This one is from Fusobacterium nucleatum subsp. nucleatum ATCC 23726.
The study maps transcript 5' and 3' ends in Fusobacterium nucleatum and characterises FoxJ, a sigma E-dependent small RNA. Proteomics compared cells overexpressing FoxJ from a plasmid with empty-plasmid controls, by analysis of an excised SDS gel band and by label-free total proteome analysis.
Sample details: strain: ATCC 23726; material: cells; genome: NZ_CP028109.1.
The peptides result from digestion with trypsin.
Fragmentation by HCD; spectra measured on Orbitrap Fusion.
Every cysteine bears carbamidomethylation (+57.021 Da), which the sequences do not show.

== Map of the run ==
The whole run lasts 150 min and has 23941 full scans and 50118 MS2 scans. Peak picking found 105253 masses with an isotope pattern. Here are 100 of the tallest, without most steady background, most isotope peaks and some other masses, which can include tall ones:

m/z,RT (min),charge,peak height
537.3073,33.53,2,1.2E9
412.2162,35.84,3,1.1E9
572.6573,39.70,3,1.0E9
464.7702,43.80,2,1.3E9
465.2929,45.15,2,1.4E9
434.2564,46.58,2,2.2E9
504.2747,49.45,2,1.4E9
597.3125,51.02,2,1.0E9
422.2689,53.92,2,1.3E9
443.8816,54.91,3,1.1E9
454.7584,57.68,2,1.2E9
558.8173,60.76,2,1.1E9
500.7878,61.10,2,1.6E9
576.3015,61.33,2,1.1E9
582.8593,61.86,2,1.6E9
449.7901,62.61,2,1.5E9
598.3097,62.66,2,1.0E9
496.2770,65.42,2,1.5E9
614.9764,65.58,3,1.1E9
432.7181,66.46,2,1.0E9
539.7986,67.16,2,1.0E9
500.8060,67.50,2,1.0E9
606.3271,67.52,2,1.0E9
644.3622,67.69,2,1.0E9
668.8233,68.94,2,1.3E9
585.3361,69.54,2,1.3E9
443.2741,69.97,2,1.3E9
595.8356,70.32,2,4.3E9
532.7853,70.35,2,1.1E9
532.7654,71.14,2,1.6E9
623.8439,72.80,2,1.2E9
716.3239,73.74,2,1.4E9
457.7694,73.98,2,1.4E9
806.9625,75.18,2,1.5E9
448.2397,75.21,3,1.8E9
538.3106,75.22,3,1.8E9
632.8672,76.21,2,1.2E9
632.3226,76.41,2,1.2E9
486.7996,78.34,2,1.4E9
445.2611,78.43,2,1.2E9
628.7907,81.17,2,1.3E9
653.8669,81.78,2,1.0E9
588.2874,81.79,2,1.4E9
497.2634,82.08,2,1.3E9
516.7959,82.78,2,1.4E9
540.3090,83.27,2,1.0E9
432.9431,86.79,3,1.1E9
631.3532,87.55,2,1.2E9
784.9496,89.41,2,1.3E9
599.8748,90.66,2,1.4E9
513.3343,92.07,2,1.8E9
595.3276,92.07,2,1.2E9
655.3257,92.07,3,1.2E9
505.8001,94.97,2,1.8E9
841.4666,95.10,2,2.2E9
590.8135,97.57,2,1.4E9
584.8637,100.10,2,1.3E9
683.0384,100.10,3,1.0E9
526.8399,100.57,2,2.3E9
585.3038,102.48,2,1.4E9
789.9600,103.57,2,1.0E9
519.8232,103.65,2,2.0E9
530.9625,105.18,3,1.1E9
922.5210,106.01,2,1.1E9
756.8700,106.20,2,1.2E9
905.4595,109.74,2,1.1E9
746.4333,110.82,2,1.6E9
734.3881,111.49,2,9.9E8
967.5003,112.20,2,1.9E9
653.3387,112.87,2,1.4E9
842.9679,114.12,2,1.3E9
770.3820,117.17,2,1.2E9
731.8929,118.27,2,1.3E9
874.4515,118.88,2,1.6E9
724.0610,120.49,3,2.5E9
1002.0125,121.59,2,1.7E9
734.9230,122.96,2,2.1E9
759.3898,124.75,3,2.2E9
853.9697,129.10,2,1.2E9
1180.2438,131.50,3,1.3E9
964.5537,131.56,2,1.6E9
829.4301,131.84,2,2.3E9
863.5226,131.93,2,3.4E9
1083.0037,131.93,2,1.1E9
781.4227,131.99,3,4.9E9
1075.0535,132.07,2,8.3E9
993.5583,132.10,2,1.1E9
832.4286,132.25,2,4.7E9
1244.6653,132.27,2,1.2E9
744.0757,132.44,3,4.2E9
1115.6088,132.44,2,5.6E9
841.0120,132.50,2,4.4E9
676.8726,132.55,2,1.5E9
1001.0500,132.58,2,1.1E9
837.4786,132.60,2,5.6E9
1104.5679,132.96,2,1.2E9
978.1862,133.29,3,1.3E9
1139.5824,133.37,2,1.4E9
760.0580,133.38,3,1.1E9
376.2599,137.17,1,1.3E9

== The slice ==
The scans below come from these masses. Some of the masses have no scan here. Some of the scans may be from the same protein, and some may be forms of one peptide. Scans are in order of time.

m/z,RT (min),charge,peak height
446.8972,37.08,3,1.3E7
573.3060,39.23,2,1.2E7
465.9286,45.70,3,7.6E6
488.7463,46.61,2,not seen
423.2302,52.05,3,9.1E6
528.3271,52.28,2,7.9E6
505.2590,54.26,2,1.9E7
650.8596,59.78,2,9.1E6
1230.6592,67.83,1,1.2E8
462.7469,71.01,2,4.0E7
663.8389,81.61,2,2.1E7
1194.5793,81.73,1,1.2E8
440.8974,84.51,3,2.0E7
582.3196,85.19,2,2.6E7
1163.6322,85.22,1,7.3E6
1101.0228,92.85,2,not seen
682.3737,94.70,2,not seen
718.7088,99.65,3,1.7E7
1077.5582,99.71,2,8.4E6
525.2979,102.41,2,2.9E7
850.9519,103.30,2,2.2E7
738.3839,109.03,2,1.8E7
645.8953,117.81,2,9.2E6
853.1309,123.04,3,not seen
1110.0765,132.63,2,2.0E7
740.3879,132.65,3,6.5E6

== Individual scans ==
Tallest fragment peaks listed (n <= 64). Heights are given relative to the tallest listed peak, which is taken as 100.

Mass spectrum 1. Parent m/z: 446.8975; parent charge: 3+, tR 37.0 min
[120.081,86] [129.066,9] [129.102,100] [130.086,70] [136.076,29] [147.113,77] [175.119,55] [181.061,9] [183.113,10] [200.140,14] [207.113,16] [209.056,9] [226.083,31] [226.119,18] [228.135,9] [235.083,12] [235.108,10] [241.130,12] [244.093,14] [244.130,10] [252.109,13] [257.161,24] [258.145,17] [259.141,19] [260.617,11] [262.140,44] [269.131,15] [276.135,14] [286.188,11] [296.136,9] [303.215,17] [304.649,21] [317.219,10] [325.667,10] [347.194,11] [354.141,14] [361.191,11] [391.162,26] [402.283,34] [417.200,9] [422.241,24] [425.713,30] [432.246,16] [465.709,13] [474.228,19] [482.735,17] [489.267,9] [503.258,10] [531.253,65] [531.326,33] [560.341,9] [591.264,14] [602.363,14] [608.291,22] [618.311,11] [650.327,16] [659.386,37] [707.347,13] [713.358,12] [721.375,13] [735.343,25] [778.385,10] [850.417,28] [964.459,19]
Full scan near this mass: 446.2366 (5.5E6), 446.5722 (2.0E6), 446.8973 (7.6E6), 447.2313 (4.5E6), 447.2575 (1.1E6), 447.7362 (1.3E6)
Top hit: NHREALENIDK 99%
Explained peaks:
y1-H2O 129.10
y1-NH3 130.09
y1 147.11
b2-NH3 235.08
y2-H2O 244.13
b2 252.11
b4-NH3++ 260.62
y2 262.14
b4++ 269.13
b5-NH3++ 296.14
b5++ 304.65
b6++ 361.19
b7-NH3++ 417.20
b7++ 425.71
b8++ 482.74
y4 489.27
b5-NH3 591.26
b5 608.29
y5 618.31
b6 721.38
b7 850.42
b8 964.46
Likely interfering peptide: TRSEGFGAEVKR, charge 3, m/z 446.24; its peaks: y1 175.12, y2 303.22, y3 402.28, b4 474.23, b5 531.25, y4 531.33, y5 602.36, y6 659.39, b7 735.34

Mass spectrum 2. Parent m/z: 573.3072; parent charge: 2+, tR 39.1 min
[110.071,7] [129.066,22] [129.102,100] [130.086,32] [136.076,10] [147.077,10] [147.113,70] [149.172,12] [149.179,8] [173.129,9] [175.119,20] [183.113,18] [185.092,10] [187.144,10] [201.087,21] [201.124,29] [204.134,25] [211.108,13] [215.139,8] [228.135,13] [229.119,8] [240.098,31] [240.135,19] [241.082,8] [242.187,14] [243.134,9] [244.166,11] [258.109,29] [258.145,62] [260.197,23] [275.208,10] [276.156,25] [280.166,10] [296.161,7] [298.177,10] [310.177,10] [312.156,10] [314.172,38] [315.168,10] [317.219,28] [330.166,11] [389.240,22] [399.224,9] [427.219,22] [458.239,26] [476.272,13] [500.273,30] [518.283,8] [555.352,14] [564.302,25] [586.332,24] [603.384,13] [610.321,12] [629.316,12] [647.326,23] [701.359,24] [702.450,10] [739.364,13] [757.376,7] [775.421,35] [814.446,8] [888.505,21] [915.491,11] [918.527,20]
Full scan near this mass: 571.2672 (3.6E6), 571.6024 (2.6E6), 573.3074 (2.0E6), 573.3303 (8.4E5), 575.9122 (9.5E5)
Top hit: EQIKEEIEK 99%
Explained peaks:
y1-H2O 129.10
y1-NH3 130.09
y1 147.11
b2-H2O 240.10
b2-NH3 241.08
b2 258.11
y2-H2O 258.15
y2 276.16
y3 389.24
b7-NH3++ 427.22
y4-H2O 500.27
y4 518.28
p-H2O++ 564.30
b5-H2O 610.32
y5-H2O 629.32
y5 647.33
b6-H2O 739.36
b6 757.38
y6 775.42
y7 888.51
Likely interfering peptide: LNSEVTNIKK, charge 2, m/z 573.33; its peaks: b2 228.14, y2 275.21, b3 315.17, y5 603.38, y6 702.45, y8 918.53

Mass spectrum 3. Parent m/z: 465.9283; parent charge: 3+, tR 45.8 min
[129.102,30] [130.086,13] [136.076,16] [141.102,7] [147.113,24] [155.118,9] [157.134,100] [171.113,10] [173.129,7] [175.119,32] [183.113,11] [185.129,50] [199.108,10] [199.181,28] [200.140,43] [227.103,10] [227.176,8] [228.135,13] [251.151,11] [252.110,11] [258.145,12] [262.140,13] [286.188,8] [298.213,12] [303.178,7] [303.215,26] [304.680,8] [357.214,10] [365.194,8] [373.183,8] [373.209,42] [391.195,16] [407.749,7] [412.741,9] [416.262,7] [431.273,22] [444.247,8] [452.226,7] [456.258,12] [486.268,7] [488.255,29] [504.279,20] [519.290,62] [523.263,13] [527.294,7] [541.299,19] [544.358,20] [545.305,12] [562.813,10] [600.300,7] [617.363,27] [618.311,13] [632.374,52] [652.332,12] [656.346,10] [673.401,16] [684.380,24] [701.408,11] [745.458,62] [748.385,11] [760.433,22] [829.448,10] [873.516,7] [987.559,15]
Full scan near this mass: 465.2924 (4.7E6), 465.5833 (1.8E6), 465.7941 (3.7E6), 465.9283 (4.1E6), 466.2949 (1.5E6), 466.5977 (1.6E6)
Top hit: ASLHNISEIQRK 99%
Explained peaks:
y1-H2O 129.10
y1-NH3 130.09
y1 147.11
y2-NH3 286.19
y2 303.22
y3 431.27
b5 523.26
y4 544.36
y9++ 562.81
y5 673.40
y6 760.43
y7 873.52
y8 987.56

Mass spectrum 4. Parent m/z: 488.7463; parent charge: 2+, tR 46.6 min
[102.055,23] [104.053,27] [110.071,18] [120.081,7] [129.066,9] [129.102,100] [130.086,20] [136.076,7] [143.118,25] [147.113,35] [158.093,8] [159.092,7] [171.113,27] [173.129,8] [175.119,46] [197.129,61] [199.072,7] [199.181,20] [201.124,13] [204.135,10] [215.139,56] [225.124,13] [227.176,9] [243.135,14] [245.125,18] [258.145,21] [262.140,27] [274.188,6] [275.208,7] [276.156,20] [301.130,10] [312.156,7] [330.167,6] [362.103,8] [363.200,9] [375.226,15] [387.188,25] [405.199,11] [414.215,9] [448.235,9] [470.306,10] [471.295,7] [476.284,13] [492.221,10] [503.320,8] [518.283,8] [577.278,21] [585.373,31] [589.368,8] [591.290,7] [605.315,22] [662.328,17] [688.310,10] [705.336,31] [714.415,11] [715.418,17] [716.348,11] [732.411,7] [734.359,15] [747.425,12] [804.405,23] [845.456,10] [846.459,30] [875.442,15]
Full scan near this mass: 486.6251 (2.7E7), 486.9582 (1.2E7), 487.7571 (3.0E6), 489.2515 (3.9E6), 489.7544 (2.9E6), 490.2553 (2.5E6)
Top hit: ELESLEEK 99%
Explained peaks:
a1 102.06
y1-H2O 129.10
y1-NH3 130.09
y1 147.11
a2 215.14
b2-H2O 225.12
b2 243.14
y2-H2O 258.15
y2 276.16
LES-H2O internal 312.16
LES internal 330.17
y3-H2O 387.19
y3 405.20
y4 518.28
y5 605.32
y6-H2O 716.35
y6 734.36

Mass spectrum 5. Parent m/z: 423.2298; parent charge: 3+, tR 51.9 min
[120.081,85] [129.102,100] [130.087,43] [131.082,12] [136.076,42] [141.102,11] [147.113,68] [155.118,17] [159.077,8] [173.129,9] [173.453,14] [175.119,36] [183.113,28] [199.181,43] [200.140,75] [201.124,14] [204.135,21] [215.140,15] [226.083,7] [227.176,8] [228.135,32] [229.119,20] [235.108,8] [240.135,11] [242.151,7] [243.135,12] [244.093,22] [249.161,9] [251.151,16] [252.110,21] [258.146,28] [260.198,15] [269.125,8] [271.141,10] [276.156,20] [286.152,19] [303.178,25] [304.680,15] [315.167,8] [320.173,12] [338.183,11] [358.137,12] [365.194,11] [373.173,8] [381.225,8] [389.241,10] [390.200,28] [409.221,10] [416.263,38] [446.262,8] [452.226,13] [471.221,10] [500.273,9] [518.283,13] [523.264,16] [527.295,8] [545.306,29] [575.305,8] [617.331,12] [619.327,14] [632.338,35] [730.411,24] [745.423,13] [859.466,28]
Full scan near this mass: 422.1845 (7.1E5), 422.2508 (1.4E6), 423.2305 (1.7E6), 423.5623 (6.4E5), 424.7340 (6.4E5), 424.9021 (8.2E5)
Against scan 3, the neutral mass is about 128.10 Da lighter. Shared peaks include that scan's b5. Shifted by that mass: scan 3's y2 to 175.12 (y1 here), y3 to 303.18 (y2 here), y4 to 416.26 (y3 here), y5 to 545.31 (y4 here), y6 to 632.34 (y5 here).
Top hit: ASLHNISEIQR 99%
Explained peaks:
a2 131.08
b2 159.08
y1 175.12
y2-NH3 286.15
y2 303.18
NIS internal 315.17
SLH-H2O internal 320.17
SLH internal 338.18
LHN internal 365.19
a4 381.23
b4 409.22
y3 416.26
SLHN internal 452.23
b5 523.26
y4-H2O 527.30
y4 545.31
b6-NH3 619.33
y5 632.34
y6 745.42
y7 859.47

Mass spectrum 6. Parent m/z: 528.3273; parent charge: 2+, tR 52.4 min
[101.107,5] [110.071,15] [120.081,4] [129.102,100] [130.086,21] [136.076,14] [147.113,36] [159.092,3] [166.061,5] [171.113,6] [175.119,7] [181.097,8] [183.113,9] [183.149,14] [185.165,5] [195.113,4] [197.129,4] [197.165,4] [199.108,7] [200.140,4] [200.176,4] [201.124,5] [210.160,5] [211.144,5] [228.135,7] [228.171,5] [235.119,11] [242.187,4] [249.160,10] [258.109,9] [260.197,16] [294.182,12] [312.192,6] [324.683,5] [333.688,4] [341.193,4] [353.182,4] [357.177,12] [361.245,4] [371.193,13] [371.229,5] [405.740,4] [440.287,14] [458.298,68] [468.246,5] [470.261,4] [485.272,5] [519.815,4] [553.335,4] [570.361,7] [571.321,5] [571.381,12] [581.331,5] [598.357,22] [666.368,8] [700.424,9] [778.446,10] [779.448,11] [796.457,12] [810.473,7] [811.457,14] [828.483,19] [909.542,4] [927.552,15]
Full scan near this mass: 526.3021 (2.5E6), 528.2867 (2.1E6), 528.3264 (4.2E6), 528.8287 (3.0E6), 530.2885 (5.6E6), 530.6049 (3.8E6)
Top hit: KVQEIPTIK 99%
Explained peaks:
a1 101.11
y1-H2O 129.10
y1-NH3 130.09
y1 147.11
PT-CO internal 171.11
PT-H2O internal 181.10
PT internal 199.11
VQ-CO internal 200.14
a2 200.18
b2-H2O 210.16
b2-NH3 211.14
VQ internal 228.14
b2 228.17
y2-H2O 242.19
QE internal 258.11
y2 260.20
IPT-H2O internal 294.18
IPT internal 312.19
QEI-H2O internal 353.18
VQE internal 357.18
y3 361.25
QEI internal 371.19
y7-H2O++ 405.74
y4-H2O 440.29
y4 458.30
b4-NH3 468.25
VQEI internal 470.26
b4 485.27
p-NH3++ 519.82
a5 570.36
y5 571.38
b5-NH3 581.33
b5 598.36
y6 700.42
b7-H2O 778.45
b7 796.46
y7-H2O 810.47
y7-NH3 811.46
y7 828.48
b8 909.54
y8 927.55

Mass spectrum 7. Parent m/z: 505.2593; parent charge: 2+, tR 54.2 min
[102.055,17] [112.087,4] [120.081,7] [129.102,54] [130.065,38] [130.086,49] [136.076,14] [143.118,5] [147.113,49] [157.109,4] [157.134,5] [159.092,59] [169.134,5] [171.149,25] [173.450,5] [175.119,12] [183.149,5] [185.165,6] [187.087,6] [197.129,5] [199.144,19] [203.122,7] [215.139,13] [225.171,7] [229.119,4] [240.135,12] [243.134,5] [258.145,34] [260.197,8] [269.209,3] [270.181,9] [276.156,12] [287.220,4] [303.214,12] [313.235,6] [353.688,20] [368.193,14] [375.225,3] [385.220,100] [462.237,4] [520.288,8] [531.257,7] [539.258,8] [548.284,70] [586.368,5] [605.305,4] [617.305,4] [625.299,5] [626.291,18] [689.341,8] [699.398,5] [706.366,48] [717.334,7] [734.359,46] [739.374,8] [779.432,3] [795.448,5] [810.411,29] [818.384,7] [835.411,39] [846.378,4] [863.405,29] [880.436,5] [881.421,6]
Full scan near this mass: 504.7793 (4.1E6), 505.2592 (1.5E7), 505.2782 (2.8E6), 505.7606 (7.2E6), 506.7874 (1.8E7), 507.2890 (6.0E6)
Top hit: RIDYWEK 99%
Explained peaks:
immonium E 102.06
immonium R-NH3 112.09
y1-H2O 129.10
y1-NH3 130.09
immonium Y 136.08
y1 147.11
immonium W 159.09
ID internal 229.12
y2-H2O 258.15
y2 276.16
b3-NH3 368.19
b3 385.22
y3 462.24
a4 520.29
b4-NH3 531.26
b4 548.28
y4 625.30
a5 706.37
b5-NH3 717.33
b5 734.36
a6 835.41
b6-NH3 846.38
b6 863.41

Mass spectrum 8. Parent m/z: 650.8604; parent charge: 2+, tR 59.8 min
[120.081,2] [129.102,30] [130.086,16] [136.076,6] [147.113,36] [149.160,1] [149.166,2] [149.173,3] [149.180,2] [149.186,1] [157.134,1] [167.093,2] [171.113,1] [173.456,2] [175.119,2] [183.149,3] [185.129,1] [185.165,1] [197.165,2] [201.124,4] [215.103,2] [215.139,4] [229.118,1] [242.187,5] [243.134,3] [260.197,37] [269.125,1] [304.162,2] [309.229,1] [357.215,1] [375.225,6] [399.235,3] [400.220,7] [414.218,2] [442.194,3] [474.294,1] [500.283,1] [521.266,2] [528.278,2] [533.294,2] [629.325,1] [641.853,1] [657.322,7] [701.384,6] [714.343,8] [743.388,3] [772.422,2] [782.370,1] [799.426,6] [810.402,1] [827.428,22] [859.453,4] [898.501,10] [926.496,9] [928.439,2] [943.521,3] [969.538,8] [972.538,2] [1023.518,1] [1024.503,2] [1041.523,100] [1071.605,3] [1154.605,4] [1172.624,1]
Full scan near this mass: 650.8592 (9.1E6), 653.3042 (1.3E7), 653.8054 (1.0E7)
Top hit: LEREEGLVDIK 99%
Explained peaks:
y1-H2O 129.10
y1-NH3 130.09
y1 147.11
GL internal 171.11
DI-CO internal 201.12
VD internal 215.10
a2 215.14
DI internal 229.12
y2-H2O 242.19
b2 243.13
y2 260.20
y3-H2O 357.22
y3 375.23
b3 399.24
b7++ 414.22
y4 474.29
a4 500.28
b9++ 521.27
b4 528.28
a5 629.33
p-H2O++ 641.85
b5 657.32
b6 714.34
b7-NH3 810.40
b7 827.43
a8 898.50
b8 926.50
b9-H2O 1023.52
b9-NH3 1024.50
b9 1041.52
b10 1154.61

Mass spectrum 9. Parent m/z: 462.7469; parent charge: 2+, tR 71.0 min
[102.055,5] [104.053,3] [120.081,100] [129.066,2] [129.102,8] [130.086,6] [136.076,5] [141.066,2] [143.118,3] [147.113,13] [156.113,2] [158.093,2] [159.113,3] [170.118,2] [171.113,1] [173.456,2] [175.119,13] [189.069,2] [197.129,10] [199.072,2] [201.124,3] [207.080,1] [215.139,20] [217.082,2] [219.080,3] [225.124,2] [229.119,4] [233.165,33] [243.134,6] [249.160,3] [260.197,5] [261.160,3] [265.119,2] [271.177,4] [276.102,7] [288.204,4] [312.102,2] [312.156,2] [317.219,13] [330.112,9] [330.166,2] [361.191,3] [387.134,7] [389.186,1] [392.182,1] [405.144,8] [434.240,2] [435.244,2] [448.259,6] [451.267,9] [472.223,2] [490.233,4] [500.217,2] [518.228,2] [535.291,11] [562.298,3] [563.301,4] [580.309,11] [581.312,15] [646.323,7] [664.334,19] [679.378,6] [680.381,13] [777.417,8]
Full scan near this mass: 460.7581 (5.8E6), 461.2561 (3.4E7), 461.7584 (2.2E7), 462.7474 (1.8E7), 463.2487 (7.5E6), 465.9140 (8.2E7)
Top hit: FLESMGIK 99%
Explained peaks:
immonium E 102.06
immonium M 104.05
immonium F 120.08
y1-H2O 129.10
y1-NH3 130.09
GI-CO internal 143.12
y1 147.11
GI internal 171.11
MG internal 189.07
ES-H2O internal 199.07
LE-CO internal 215.14
ES internal 217.08
SM internal 219.08
LE-H2O internal 225.12
a2 233.17
LE internal 243.13
y2 260.20
b2 261.16
SMG internal 276.10
LES-H2O internal 312.16
y3 317.22
LES internal 330.17
SMGI internal 389.19
ESMG internal 405.14
y4 448.26
y5 535.29
y6-H2O 646.32
y6 664.33
y7 777.42

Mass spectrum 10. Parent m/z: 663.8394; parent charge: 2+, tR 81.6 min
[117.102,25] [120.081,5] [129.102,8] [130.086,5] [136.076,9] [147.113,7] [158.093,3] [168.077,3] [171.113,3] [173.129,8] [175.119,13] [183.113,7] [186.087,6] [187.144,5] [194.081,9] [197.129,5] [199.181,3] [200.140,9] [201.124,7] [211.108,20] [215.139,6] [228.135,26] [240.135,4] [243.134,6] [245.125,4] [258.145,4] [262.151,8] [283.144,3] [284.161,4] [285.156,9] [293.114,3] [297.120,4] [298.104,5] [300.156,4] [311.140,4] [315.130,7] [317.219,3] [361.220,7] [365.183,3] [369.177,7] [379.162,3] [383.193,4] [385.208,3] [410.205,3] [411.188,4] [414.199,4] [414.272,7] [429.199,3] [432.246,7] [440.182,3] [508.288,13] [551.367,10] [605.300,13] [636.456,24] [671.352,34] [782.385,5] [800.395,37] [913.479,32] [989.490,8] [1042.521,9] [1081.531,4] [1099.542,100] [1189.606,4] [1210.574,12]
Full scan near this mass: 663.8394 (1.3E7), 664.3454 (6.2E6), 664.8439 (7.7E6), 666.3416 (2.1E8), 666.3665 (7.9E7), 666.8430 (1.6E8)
Top hit: VQGEIEYFVSR 99%
Explained peaks:
immonium F 120.08
immonium Y 136.08
y1-NH3 158.09
y1 175.12
QG internal 186.09
a2 200.14
b2-NH3 211.11
EI-CO internal 215.14
b2 228.14
EI internal 243.13
y2-NH3 245.13
y2 262.15
YF-CO internal 283.14
b3 285.16
EY internal 293.11
QGE-H2O internal 297.12
GEI internal 300.16
YF internal 311.14
QGE internal 315.13
y3 361.22
YFV internal 410.21
b4 414.20
GEIE internal 429.20
EYF internal 440.18
y4 508.29
y10-H2O++ 605.30
y5 671.35
y6-H2O 782.39
y6 800.40
y7 913.48
y8 1042.52
y9-H2O 1081.53
y9 1099.54
y10-NH3 1210.57

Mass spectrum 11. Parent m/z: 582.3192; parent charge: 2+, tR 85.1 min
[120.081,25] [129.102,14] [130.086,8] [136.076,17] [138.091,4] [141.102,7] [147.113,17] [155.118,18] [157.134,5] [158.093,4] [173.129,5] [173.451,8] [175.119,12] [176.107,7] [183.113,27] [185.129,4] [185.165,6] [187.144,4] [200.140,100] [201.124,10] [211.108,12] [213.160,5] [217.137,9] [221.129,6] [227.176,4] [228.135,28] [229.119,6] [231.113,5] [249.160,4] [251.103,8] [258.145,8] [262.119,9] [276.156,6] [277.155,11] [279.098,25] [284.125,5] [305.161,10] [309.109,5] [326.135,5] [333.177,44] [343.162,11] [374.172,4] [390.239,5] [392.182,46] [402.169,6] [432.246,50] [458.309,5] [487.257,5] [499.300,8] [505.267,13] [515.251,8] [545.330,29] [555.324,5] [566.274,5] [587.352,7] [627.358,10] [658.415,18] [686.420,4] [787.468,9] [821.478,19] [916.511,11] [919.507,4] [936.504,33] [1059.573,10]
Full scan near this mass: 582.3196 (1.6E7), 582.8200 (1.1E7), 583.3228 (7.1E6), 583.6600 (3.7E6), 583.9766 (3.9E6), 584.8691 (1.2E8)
Top hit: NLDYLIVGEK 99%
Explained peaks:
y1-H2O 129.10
y1-NH3 130.09
immonium Y 136.08
y1 147.11
IV-CO internal 185.17
a2 200.14
LD-CO internal 201.12
b2-NH3 211.11
IV internal 213.16
LI internal 227.18
b2 228.14
LD internal 229.12
YL-CO internal 249.16
DY-CO internal 251.10
y2-H2O 258.15
y2 276.16
YL internal 277.16
DY internal 279.10
b3-NH3 326.14
y3 333.18
b3 343.16
YLI internal 390.24
LDY internal 392.18
y4 432.25
LDYL internal 505.27
y5 545.33
y6 658.42
y7 821.48
y8 936.50

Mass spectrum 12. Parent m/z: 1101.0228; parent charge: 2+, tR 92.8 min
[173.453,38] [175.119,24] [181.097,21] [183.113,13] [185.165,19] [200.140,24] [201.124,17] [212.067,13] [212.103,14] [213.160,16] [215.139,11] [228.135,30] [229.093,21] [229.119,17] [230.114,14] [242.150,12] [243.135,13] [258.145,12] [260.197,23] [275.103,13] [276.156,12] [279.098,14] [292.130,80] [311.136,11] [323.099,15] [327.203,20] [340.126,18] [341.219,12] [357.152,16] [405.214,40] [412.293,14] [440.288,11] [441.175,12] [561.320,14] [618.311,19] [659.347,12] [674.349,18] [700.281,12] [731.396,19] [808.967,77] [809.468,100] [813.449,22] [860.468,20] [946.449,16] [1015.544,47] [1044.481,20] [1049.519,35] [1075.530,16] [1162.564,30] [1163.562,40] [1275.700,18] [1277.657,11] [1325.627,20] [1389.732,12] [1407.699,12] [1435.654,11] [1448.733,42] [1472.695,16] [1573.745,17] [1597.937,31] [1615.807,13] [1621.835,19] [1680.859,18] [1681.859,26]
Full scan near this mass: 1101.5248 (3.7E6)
Top hit: NNQTGLTFYSSQELNDLEK 99%
Explained peaks:
b2-NH3 212.07
b2 229.09
y2-H2O 258.15
y2 276.16
b3-NH3 340.13
b3 357.15
b4-NH3 441.18
y5 618.31
y6 731.40
y9 1075.53
y10 1162.56
y10 isotope 1163.56
y11 1325.63
y12 1472.70
y13 1573.75

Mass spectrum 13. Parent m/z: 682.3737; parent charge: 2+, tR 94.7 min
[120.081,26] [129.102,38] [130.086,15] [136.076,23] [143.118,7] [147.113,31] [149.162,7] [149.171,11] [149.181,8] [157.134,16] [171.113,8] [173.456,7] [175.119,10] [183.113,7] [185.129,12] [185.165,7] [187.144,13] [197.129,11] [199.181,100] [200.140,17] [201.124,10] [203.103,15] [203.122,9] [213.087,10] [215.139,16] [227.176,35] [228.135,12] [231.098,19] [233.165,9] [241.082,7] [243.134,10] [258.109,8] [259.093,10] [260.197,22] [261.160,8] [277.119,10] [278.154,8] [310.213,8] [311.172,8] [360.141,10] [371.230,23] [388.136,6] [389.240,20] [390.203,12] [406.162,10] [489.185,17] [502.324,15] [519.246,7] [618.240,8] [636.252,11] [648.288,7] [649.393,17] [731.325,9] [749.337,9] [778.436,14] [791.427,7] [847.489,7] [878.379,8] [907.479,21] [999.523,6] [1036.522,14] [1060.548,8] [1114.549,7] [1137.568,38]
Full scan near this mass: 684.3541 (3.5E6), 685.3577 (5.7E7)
Top hit: ILTEEEFIELK 99%
Explained peaks:
immonium F 120.08
y1-H2O 129.10
y1-NH3 130.09
y1 147.11
LT-CO internal 187.14
LT-H2O internal 197.13
a2 199.18
TE-CO internal 203.10
TE-H2O internal 213.09
LT internal 215.14
b2 227.18
TE internal 231.10
FI-CO internal 233.17
EE-H2O internal 241.08
IE internal 243.13
EE internal 259.09
y2 260.20
FI internal 261.16
EF internal 277.12
b3-H2O 310.21
TEE internal 360.14
y3-H2O 371.23
EEE internal 388.14
y3 389.24
EFI internal 390.20
EEF internal 406.16
TEEE internal 489.19
y4 502.32
EEFI internal 519.25
y5 649.39
y6 778.44
y7 907.48
y8 1036.52
y9 1137.57

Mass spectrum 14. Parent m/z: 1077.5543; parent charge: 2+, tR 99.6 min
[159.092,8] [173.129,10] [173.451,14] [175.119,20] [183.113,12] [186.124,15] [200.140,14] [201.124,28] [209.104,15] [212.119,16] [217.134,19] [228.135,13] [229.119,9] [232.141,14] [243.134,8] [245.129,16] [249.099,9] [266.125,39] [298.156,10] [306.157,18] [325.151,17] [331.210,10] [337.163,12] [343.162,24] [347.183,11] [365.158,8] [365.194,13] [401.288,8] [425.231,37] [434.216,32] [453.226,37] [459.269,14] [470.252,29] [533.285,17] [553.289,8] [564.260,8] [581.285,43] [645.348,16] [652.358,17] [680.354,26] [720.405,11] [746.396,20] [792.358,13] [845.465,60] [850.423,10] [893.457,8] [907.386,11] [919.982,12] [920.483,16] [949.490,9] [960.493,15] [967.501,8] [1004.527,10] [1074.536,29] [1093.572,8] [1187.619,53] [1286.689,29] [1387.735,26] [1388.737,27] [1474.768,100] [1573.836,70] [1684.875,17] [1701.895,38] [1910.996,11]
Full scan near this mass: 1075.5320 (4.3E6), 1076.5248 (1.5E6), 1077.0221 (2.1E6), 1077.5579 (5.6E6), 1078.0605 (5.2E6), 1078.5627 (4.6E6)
Top hit: FPAHQVSTVLNDVTWQVGR 99%
Explained peaks:
immonium W 159.09
TV-CO internal 173.13
y1 175.12
TV-H2O internal 183.11
QV-CO internal 200.14
TV internal 201.12
AH internal 209.10
a2 217.13
QV internal 228.14
y2 232.14
b2 245.13
HQ internal 266.13
b3-H2O 298.16
PAH internal 306.16
y3 331.21
AHQ internal 337.16
LND internal 343.16
HQV internal 365.19
a4 425.23
PAHQ internal 434.22
b4 453.23
y4 459.27
PAHQV internal 533.29
a5 553.29
b5-NH3 564.26
b5 581.29
y5 645.35
a6 652.36
b6 680.35
y6 746.40
y7 845.47
b8-H2O 850.42
y16++ 919.98
y16++ isotope 920.48
b9-H2O 949.49
y8 960.49
b9 967.50
y9 1074.54
y10 1187.62
y11 1286.69
y12 1387.74
y12 isotope 1388.74
y13 1474.77
y14 1573.84
y15-NH3 1684.88
y15 1701.90

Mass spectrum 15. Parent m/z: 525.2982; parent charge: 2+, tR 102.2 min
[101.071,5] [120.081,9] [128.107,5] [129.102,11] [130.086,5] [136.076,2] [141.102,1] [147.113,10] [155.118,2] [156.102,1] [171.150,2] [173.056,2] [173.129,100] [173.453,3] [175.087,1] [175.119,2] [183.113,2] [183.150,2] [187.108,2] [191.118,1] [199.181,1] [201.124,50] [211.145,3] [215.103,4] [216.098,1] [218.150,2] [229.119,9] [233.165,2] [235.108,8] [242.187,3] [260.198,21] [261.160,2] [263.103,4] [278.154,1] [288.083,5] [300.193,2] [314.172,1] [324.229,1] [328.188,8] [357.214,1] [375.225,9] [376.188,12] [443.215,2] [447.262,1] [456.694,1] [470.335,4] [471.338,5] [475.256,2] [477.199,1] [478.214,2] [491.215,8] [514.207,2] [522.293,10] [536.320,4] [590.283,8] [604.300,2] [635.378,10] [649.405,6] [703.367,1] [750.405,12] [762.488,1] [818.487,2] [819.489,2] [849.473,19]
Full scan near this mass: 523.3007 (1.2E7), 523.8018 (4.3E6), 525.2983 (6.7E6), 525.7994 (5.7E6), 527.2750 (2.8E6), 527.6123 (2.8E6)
Top hit: TVVDIFDLK 99%
Explained peaks:
immonium F 120.08
y1-H2O 129.10
y1-NH3 130.09
y1 147.11
a2 173.13
b2-H2O 183.11
VD-CO internal 187.11
b2 201.12
VD internal 215.10
DI internal 229.12
IF-CO internal 233.17
FD-CO internal 235.11
y2-H2O 242.19
y2 260.20
IF internal 261.16
FD internal 263.10
b3 300.19
VVD internal 314.17
VDI internal 328.19
y3-H2O 357.21
y3 375.23
DIF internal 376.19
VDIF internal 475.26
DIFD internal 491.22
y4 522.29
y5 635.38
y6 750.41
y7 849.47

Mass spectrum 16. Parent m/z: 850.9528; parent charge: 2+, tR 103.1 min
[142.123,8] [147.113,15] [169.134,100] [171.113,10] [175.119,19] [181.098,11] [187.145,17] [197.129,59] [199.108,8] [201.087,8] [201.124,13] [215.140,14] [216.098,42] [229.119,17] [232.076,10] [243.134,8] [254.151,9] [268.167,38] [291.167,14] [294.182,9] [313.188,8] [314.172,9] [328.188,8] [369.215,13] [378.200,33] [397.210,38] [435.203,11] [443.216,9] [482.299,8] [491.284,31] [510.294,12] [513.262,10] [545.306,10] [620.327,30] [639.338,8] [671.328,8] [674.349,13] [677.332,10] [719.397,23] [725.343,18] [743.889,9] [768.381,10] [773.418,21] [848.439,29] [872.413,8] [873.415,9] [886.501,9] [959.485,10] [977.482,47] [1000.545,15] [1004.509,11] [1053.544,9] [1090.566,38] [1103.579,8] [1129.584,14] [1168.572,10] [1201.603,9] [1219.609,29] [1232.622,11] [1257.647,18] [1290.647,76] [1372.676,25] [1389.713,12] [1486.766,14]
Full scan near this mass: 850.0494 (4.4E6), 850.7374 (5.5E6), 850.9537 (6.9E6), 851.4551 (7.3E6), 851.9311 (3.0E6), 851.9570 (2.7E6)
Top hit: LTPVAELEEVELSGSK 99%
Explained peaks:
y1 147.11
VA internal 171.11
TP-H2O internal 181.10
a2 187.15
b2-H2O 197.13
TP internal 199.11
AE internal 201.09
LS internal 201.12
b2 215.14
EV internal 229.12
EL internal 243.13
PVA internal 268.17
y3 291.17
b3-H2O 294.18
AEL internal 314.17
TPVA internal 369.22
y4 378.20
PVAE internal 397.21
AELE internal 443.22
b5 482.30
y5 491.28
PVAEL internal 510.29
y6 620.33
PVAELE internal 639.34
y7 719.40
y14++ 743.89
y8 848.44
y9 977.48
y10 1090.57
y11-H2O 1201.60
y11 1219.61
y12 1290.65
y13 1389.71
y14 1486.77

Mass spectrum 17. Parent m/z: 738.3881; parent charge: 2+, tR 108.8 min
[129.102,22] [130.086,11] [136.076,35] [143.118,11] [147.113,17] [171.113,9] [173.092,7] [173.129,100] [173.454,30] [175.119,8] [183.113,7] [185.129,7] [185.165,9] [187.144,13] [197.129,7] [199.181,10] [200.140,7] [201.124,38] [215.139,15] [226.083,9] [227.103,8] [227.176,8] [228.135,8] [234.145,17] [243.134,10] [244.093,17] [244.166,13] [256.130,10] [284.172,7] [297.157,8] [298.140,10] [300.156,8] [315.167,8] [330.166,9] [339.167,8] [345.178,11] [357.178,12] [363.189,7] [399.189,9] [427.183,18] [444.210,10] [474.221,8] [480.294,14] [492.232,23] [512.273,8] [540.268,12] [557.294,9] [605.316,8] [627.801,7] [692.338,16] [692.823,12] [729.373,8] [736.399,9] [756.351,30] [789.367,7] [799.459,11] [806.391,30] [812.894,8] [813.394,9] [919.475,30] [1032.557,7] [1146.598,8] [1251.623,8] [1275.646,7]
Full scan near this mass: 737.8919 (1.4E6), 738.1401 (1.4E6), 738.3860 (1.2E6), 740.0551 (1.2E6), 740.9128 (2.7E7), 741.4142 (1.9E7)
Top hit: SIENLLNSIEESK 90%
Explained peaks:
y1-H2O 129.10
y1-NH3 130.09
y1 147.11
a2 173.13
b2-H2O 183.11
LL-CO internal 199.18
NL-CO internal 200.14
b2 201.12
IE-CO internal 215.14
EN-H2O internal 226.08
LL internal 227.18
NL internal 228.14
y2 234.15
IE internal 243.13
EN internal 244.09
LNS-H2O internal 297.16
LNS internal 315.17
b3 330.17
IEN-H2O internal 339.17
y3-H2O 345.18
IEN internal 357.18
y3 363.19
b4-NH3 427.18
b4 444.21
y4-H2O 474.22
y4 492.23
b5-NH3 540.27
b5 557.29
y5 605.32
p-H2O++ 729.37
y7-NH3 789.37
y7 806.39
y8 919.48
y9 1032.56
y10 1146.60
y11 1275.65

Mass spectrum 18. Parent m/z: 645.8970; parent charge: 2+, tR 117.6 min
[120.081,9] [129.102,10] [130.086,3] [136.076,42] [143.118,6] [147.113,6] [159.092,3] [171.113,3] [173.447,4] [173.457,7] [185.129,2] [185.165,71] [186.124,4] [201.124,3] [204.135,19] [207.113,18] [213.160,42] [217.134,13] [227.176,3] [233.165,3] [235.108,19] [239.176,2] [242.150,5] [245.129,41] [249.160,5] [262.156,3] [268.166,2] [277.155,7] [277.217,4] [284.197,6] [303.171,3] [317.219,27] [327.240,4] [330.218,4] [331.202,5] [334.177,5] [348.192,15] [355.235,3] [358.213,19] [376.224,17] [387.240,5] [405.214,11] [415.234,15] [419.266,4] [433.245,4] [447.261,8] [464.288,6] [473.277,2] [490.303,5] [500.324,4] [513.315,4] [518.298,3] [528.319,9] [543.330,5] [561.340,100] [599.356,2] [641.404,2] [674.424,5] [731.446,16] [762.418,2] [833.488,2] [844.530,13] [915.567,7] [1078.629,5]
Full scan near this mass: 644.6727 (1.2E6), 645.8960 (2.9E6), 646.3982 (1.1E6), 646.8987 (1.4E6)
Top hit: VIYALGIPFIGK 99%
Explained peaks:
immonium F 120.08
y1-H2O 129.10
y1-NH3 130.09
immonium Y 136.08
LG-CO internal 143.12
y1 147.11
LG internal 171.11
AL internal 185.13
a2 185.17
y2-H2O 186.12
y2 204.14
YA-CO internal 207.11
b2 213.16
PF-CO internal 217.13
YA internal 235.11
ALG internal 242.15
PF internal 245.13
IY-CO internal 249.16
GIP internal 268.17
IY internal 277.16
LGI internal 284.20
y3 317.22
IYA internal 348.19
ALGI internal 355.24
b3-H2O 358.21
b3 376.22
YALG internal 405.21
GIPF internal 415.23
a4 419.27
b4 447.26
y4 464.29
y5 561.34
b6-H2O 599.36
y6 674.42
y7 731.45
y8 844.53
y9 915.57
y10 1078.63

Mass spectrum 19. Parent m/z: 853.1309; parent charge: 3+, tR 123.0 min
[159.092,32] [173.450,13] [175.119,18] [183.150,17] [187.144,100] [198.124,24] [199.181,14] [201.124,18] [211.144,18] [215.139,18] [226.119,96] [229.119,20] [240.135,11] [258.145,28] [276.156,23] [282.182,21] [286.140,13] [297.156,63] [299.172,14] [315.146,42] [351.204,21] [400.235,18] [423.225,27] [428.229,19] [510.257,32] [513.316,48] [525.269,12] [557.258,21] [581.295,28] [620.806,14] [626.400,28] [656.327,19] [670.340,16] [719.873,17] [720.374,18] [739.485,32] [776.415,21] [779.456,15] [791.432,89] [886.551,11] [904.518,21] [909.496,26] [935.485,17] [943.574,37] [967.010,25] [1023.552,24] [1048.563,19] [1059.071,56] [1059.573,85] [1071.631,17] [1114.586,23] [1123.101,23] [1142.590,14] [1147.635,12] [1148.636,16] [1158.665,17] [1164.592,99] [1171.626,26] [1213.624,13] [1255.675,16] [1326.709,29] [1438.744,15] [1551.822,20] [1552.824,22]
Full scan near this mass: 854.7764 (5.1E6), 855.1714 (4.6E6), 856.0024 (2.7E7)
Top hit: TLPQAIDMEIRGEVVLPLASFEK with an M+1 precursor 99%
Explained peaks:
a2 187.14
b2 215.14
y2-H2O 258.15
y2 276.16
PLA internal 282.18
GEV internal 286.14
PQA internal 297.16
y3 423.23
y4 510.26
PQAID internal 525.27
y5 581.30
y14++ 779.46
y7 791.43
y8 904.52
y16++ 909.50
y17++ 967.01
y18++ 1023.55
y19++ 1059.07
y19++ isotope 1059.57
y20-NH3++ 1114.59
y20++ 1123.10
y21++ 1171.63

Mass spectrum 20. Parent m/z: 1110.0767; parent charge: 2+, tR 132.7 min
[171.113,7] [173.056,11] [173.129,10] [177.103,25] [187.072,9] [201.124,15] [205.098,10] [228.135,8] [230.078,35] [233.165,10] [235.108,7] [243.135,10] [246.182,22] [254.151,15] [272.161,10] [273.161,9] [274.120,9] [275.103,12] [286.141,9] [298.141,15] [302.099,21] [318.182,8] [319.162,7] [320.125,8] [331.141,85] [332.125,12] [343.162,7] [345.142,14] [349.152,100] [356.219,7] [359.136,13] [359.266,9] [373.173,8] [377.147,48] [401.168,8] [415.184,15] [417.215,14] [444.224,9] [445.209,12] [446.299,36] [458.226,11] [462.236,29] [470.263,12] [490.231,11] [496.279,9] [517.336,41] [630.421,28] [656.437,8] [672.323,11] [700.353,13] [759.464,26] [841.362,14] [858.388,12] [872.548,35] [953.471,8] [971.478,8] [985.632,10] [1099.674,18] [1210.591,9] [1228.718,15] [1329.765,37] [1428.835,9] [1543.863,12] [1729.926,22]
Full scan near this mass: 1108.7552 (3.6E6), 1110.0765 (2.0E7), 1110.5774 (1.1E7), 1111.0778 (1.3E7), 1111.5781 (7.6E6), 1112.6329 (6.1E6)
Top hit: GDGFIGEDVTENILEIASIVK 99%
Explained peaks:
b2 173.06
b3 230.08
y2 246.18
IAS-H2O internal 254.15
IAS internal 272.16
GED internal 302.10
GFI internal 318.18
DGF internal 320.13
TEN internal 345.14
a4 349.15
ILE internal 356.22
b4-H2O 359.14
y3 359.27
b4 377.15
GEDV internal 401.17
IGED internal 415.18
y4 446.30
TENI internal 458.23
a5 462.24
ENIL internal 470.26
b5 490.23
y5 517.34
y6 630.42
y7 759.46
y8 872.55
y9 985.63
y10 1099.67
y11 1228.72
y12 1329.77
y13 1428.84
y14 1543.86
y16 1729.93

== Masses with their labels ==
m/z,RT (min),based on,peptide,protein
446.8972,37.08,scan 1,NHREALENIDK,ligA
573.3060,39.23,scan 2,EQIKEEIEK,ligA
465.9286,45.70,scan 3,ASLHNISEIQRK,ligA
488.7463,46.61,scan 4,ELESLEEK,ligA
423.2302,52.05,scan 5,ASLHNISEIQR,ligA
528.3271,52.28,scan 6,KVQEIPTIK,a variant or close relative of ligA
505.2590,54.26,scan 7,RIDYWEK,ligA (or a close relative)
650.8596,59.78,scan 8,LEREEGLVDIK,ligA
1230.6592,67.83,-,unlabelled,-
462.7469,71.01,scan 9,FLESMGIK,ligA
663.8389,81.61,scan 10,VQGEIEYFVSR,ligA
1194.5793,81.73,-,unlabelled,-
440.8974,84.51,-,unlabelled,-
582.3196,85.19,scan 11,NLDYLIVGEK,ligA
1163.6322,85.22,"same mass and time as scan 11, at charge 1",NLDYLIVGEK,ligA
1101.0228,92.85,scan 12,NNQTGLTFYSSQELNDLEK,ligA
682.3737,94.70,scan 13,ILTEEEFIELK,ligA
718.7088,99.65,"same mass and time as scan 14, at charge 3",FPAHQVSTVLNDVTWQVGR,ligA
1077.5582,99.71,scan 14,FPAHQVSTVLNDVTWQVGR,ligA
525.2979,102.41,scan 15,TVVDIFDLK,ligA
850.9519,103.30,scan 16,LTPVAELEEVELSGSK,ligA (or a close relative)
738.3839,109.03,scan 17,SIENLLNSIEESK,ligA
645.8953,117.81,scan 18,VIYALGIPFIGK,a variant or close relative of ligA
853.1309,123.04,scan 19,TLPQAIDMEIRGEVVLPLASFEK with an M+1 precursor,ligA
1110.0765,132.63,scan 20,GDGFIGEDVTENILEIASIVK,ligA
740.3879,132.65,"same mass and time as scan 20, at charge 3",GDGFIGEDVTENILEIASIVK,ligA

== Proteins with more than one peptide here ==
- Scans 1, 2, 3, 4, 5, 6, 7, 8, 9, 10, 11, 12, 13, 14, 15, 16, 17, 18, 19 and 20: 20 peptides of DNA ligase (ligA, Q8RI94) or of its close relatives.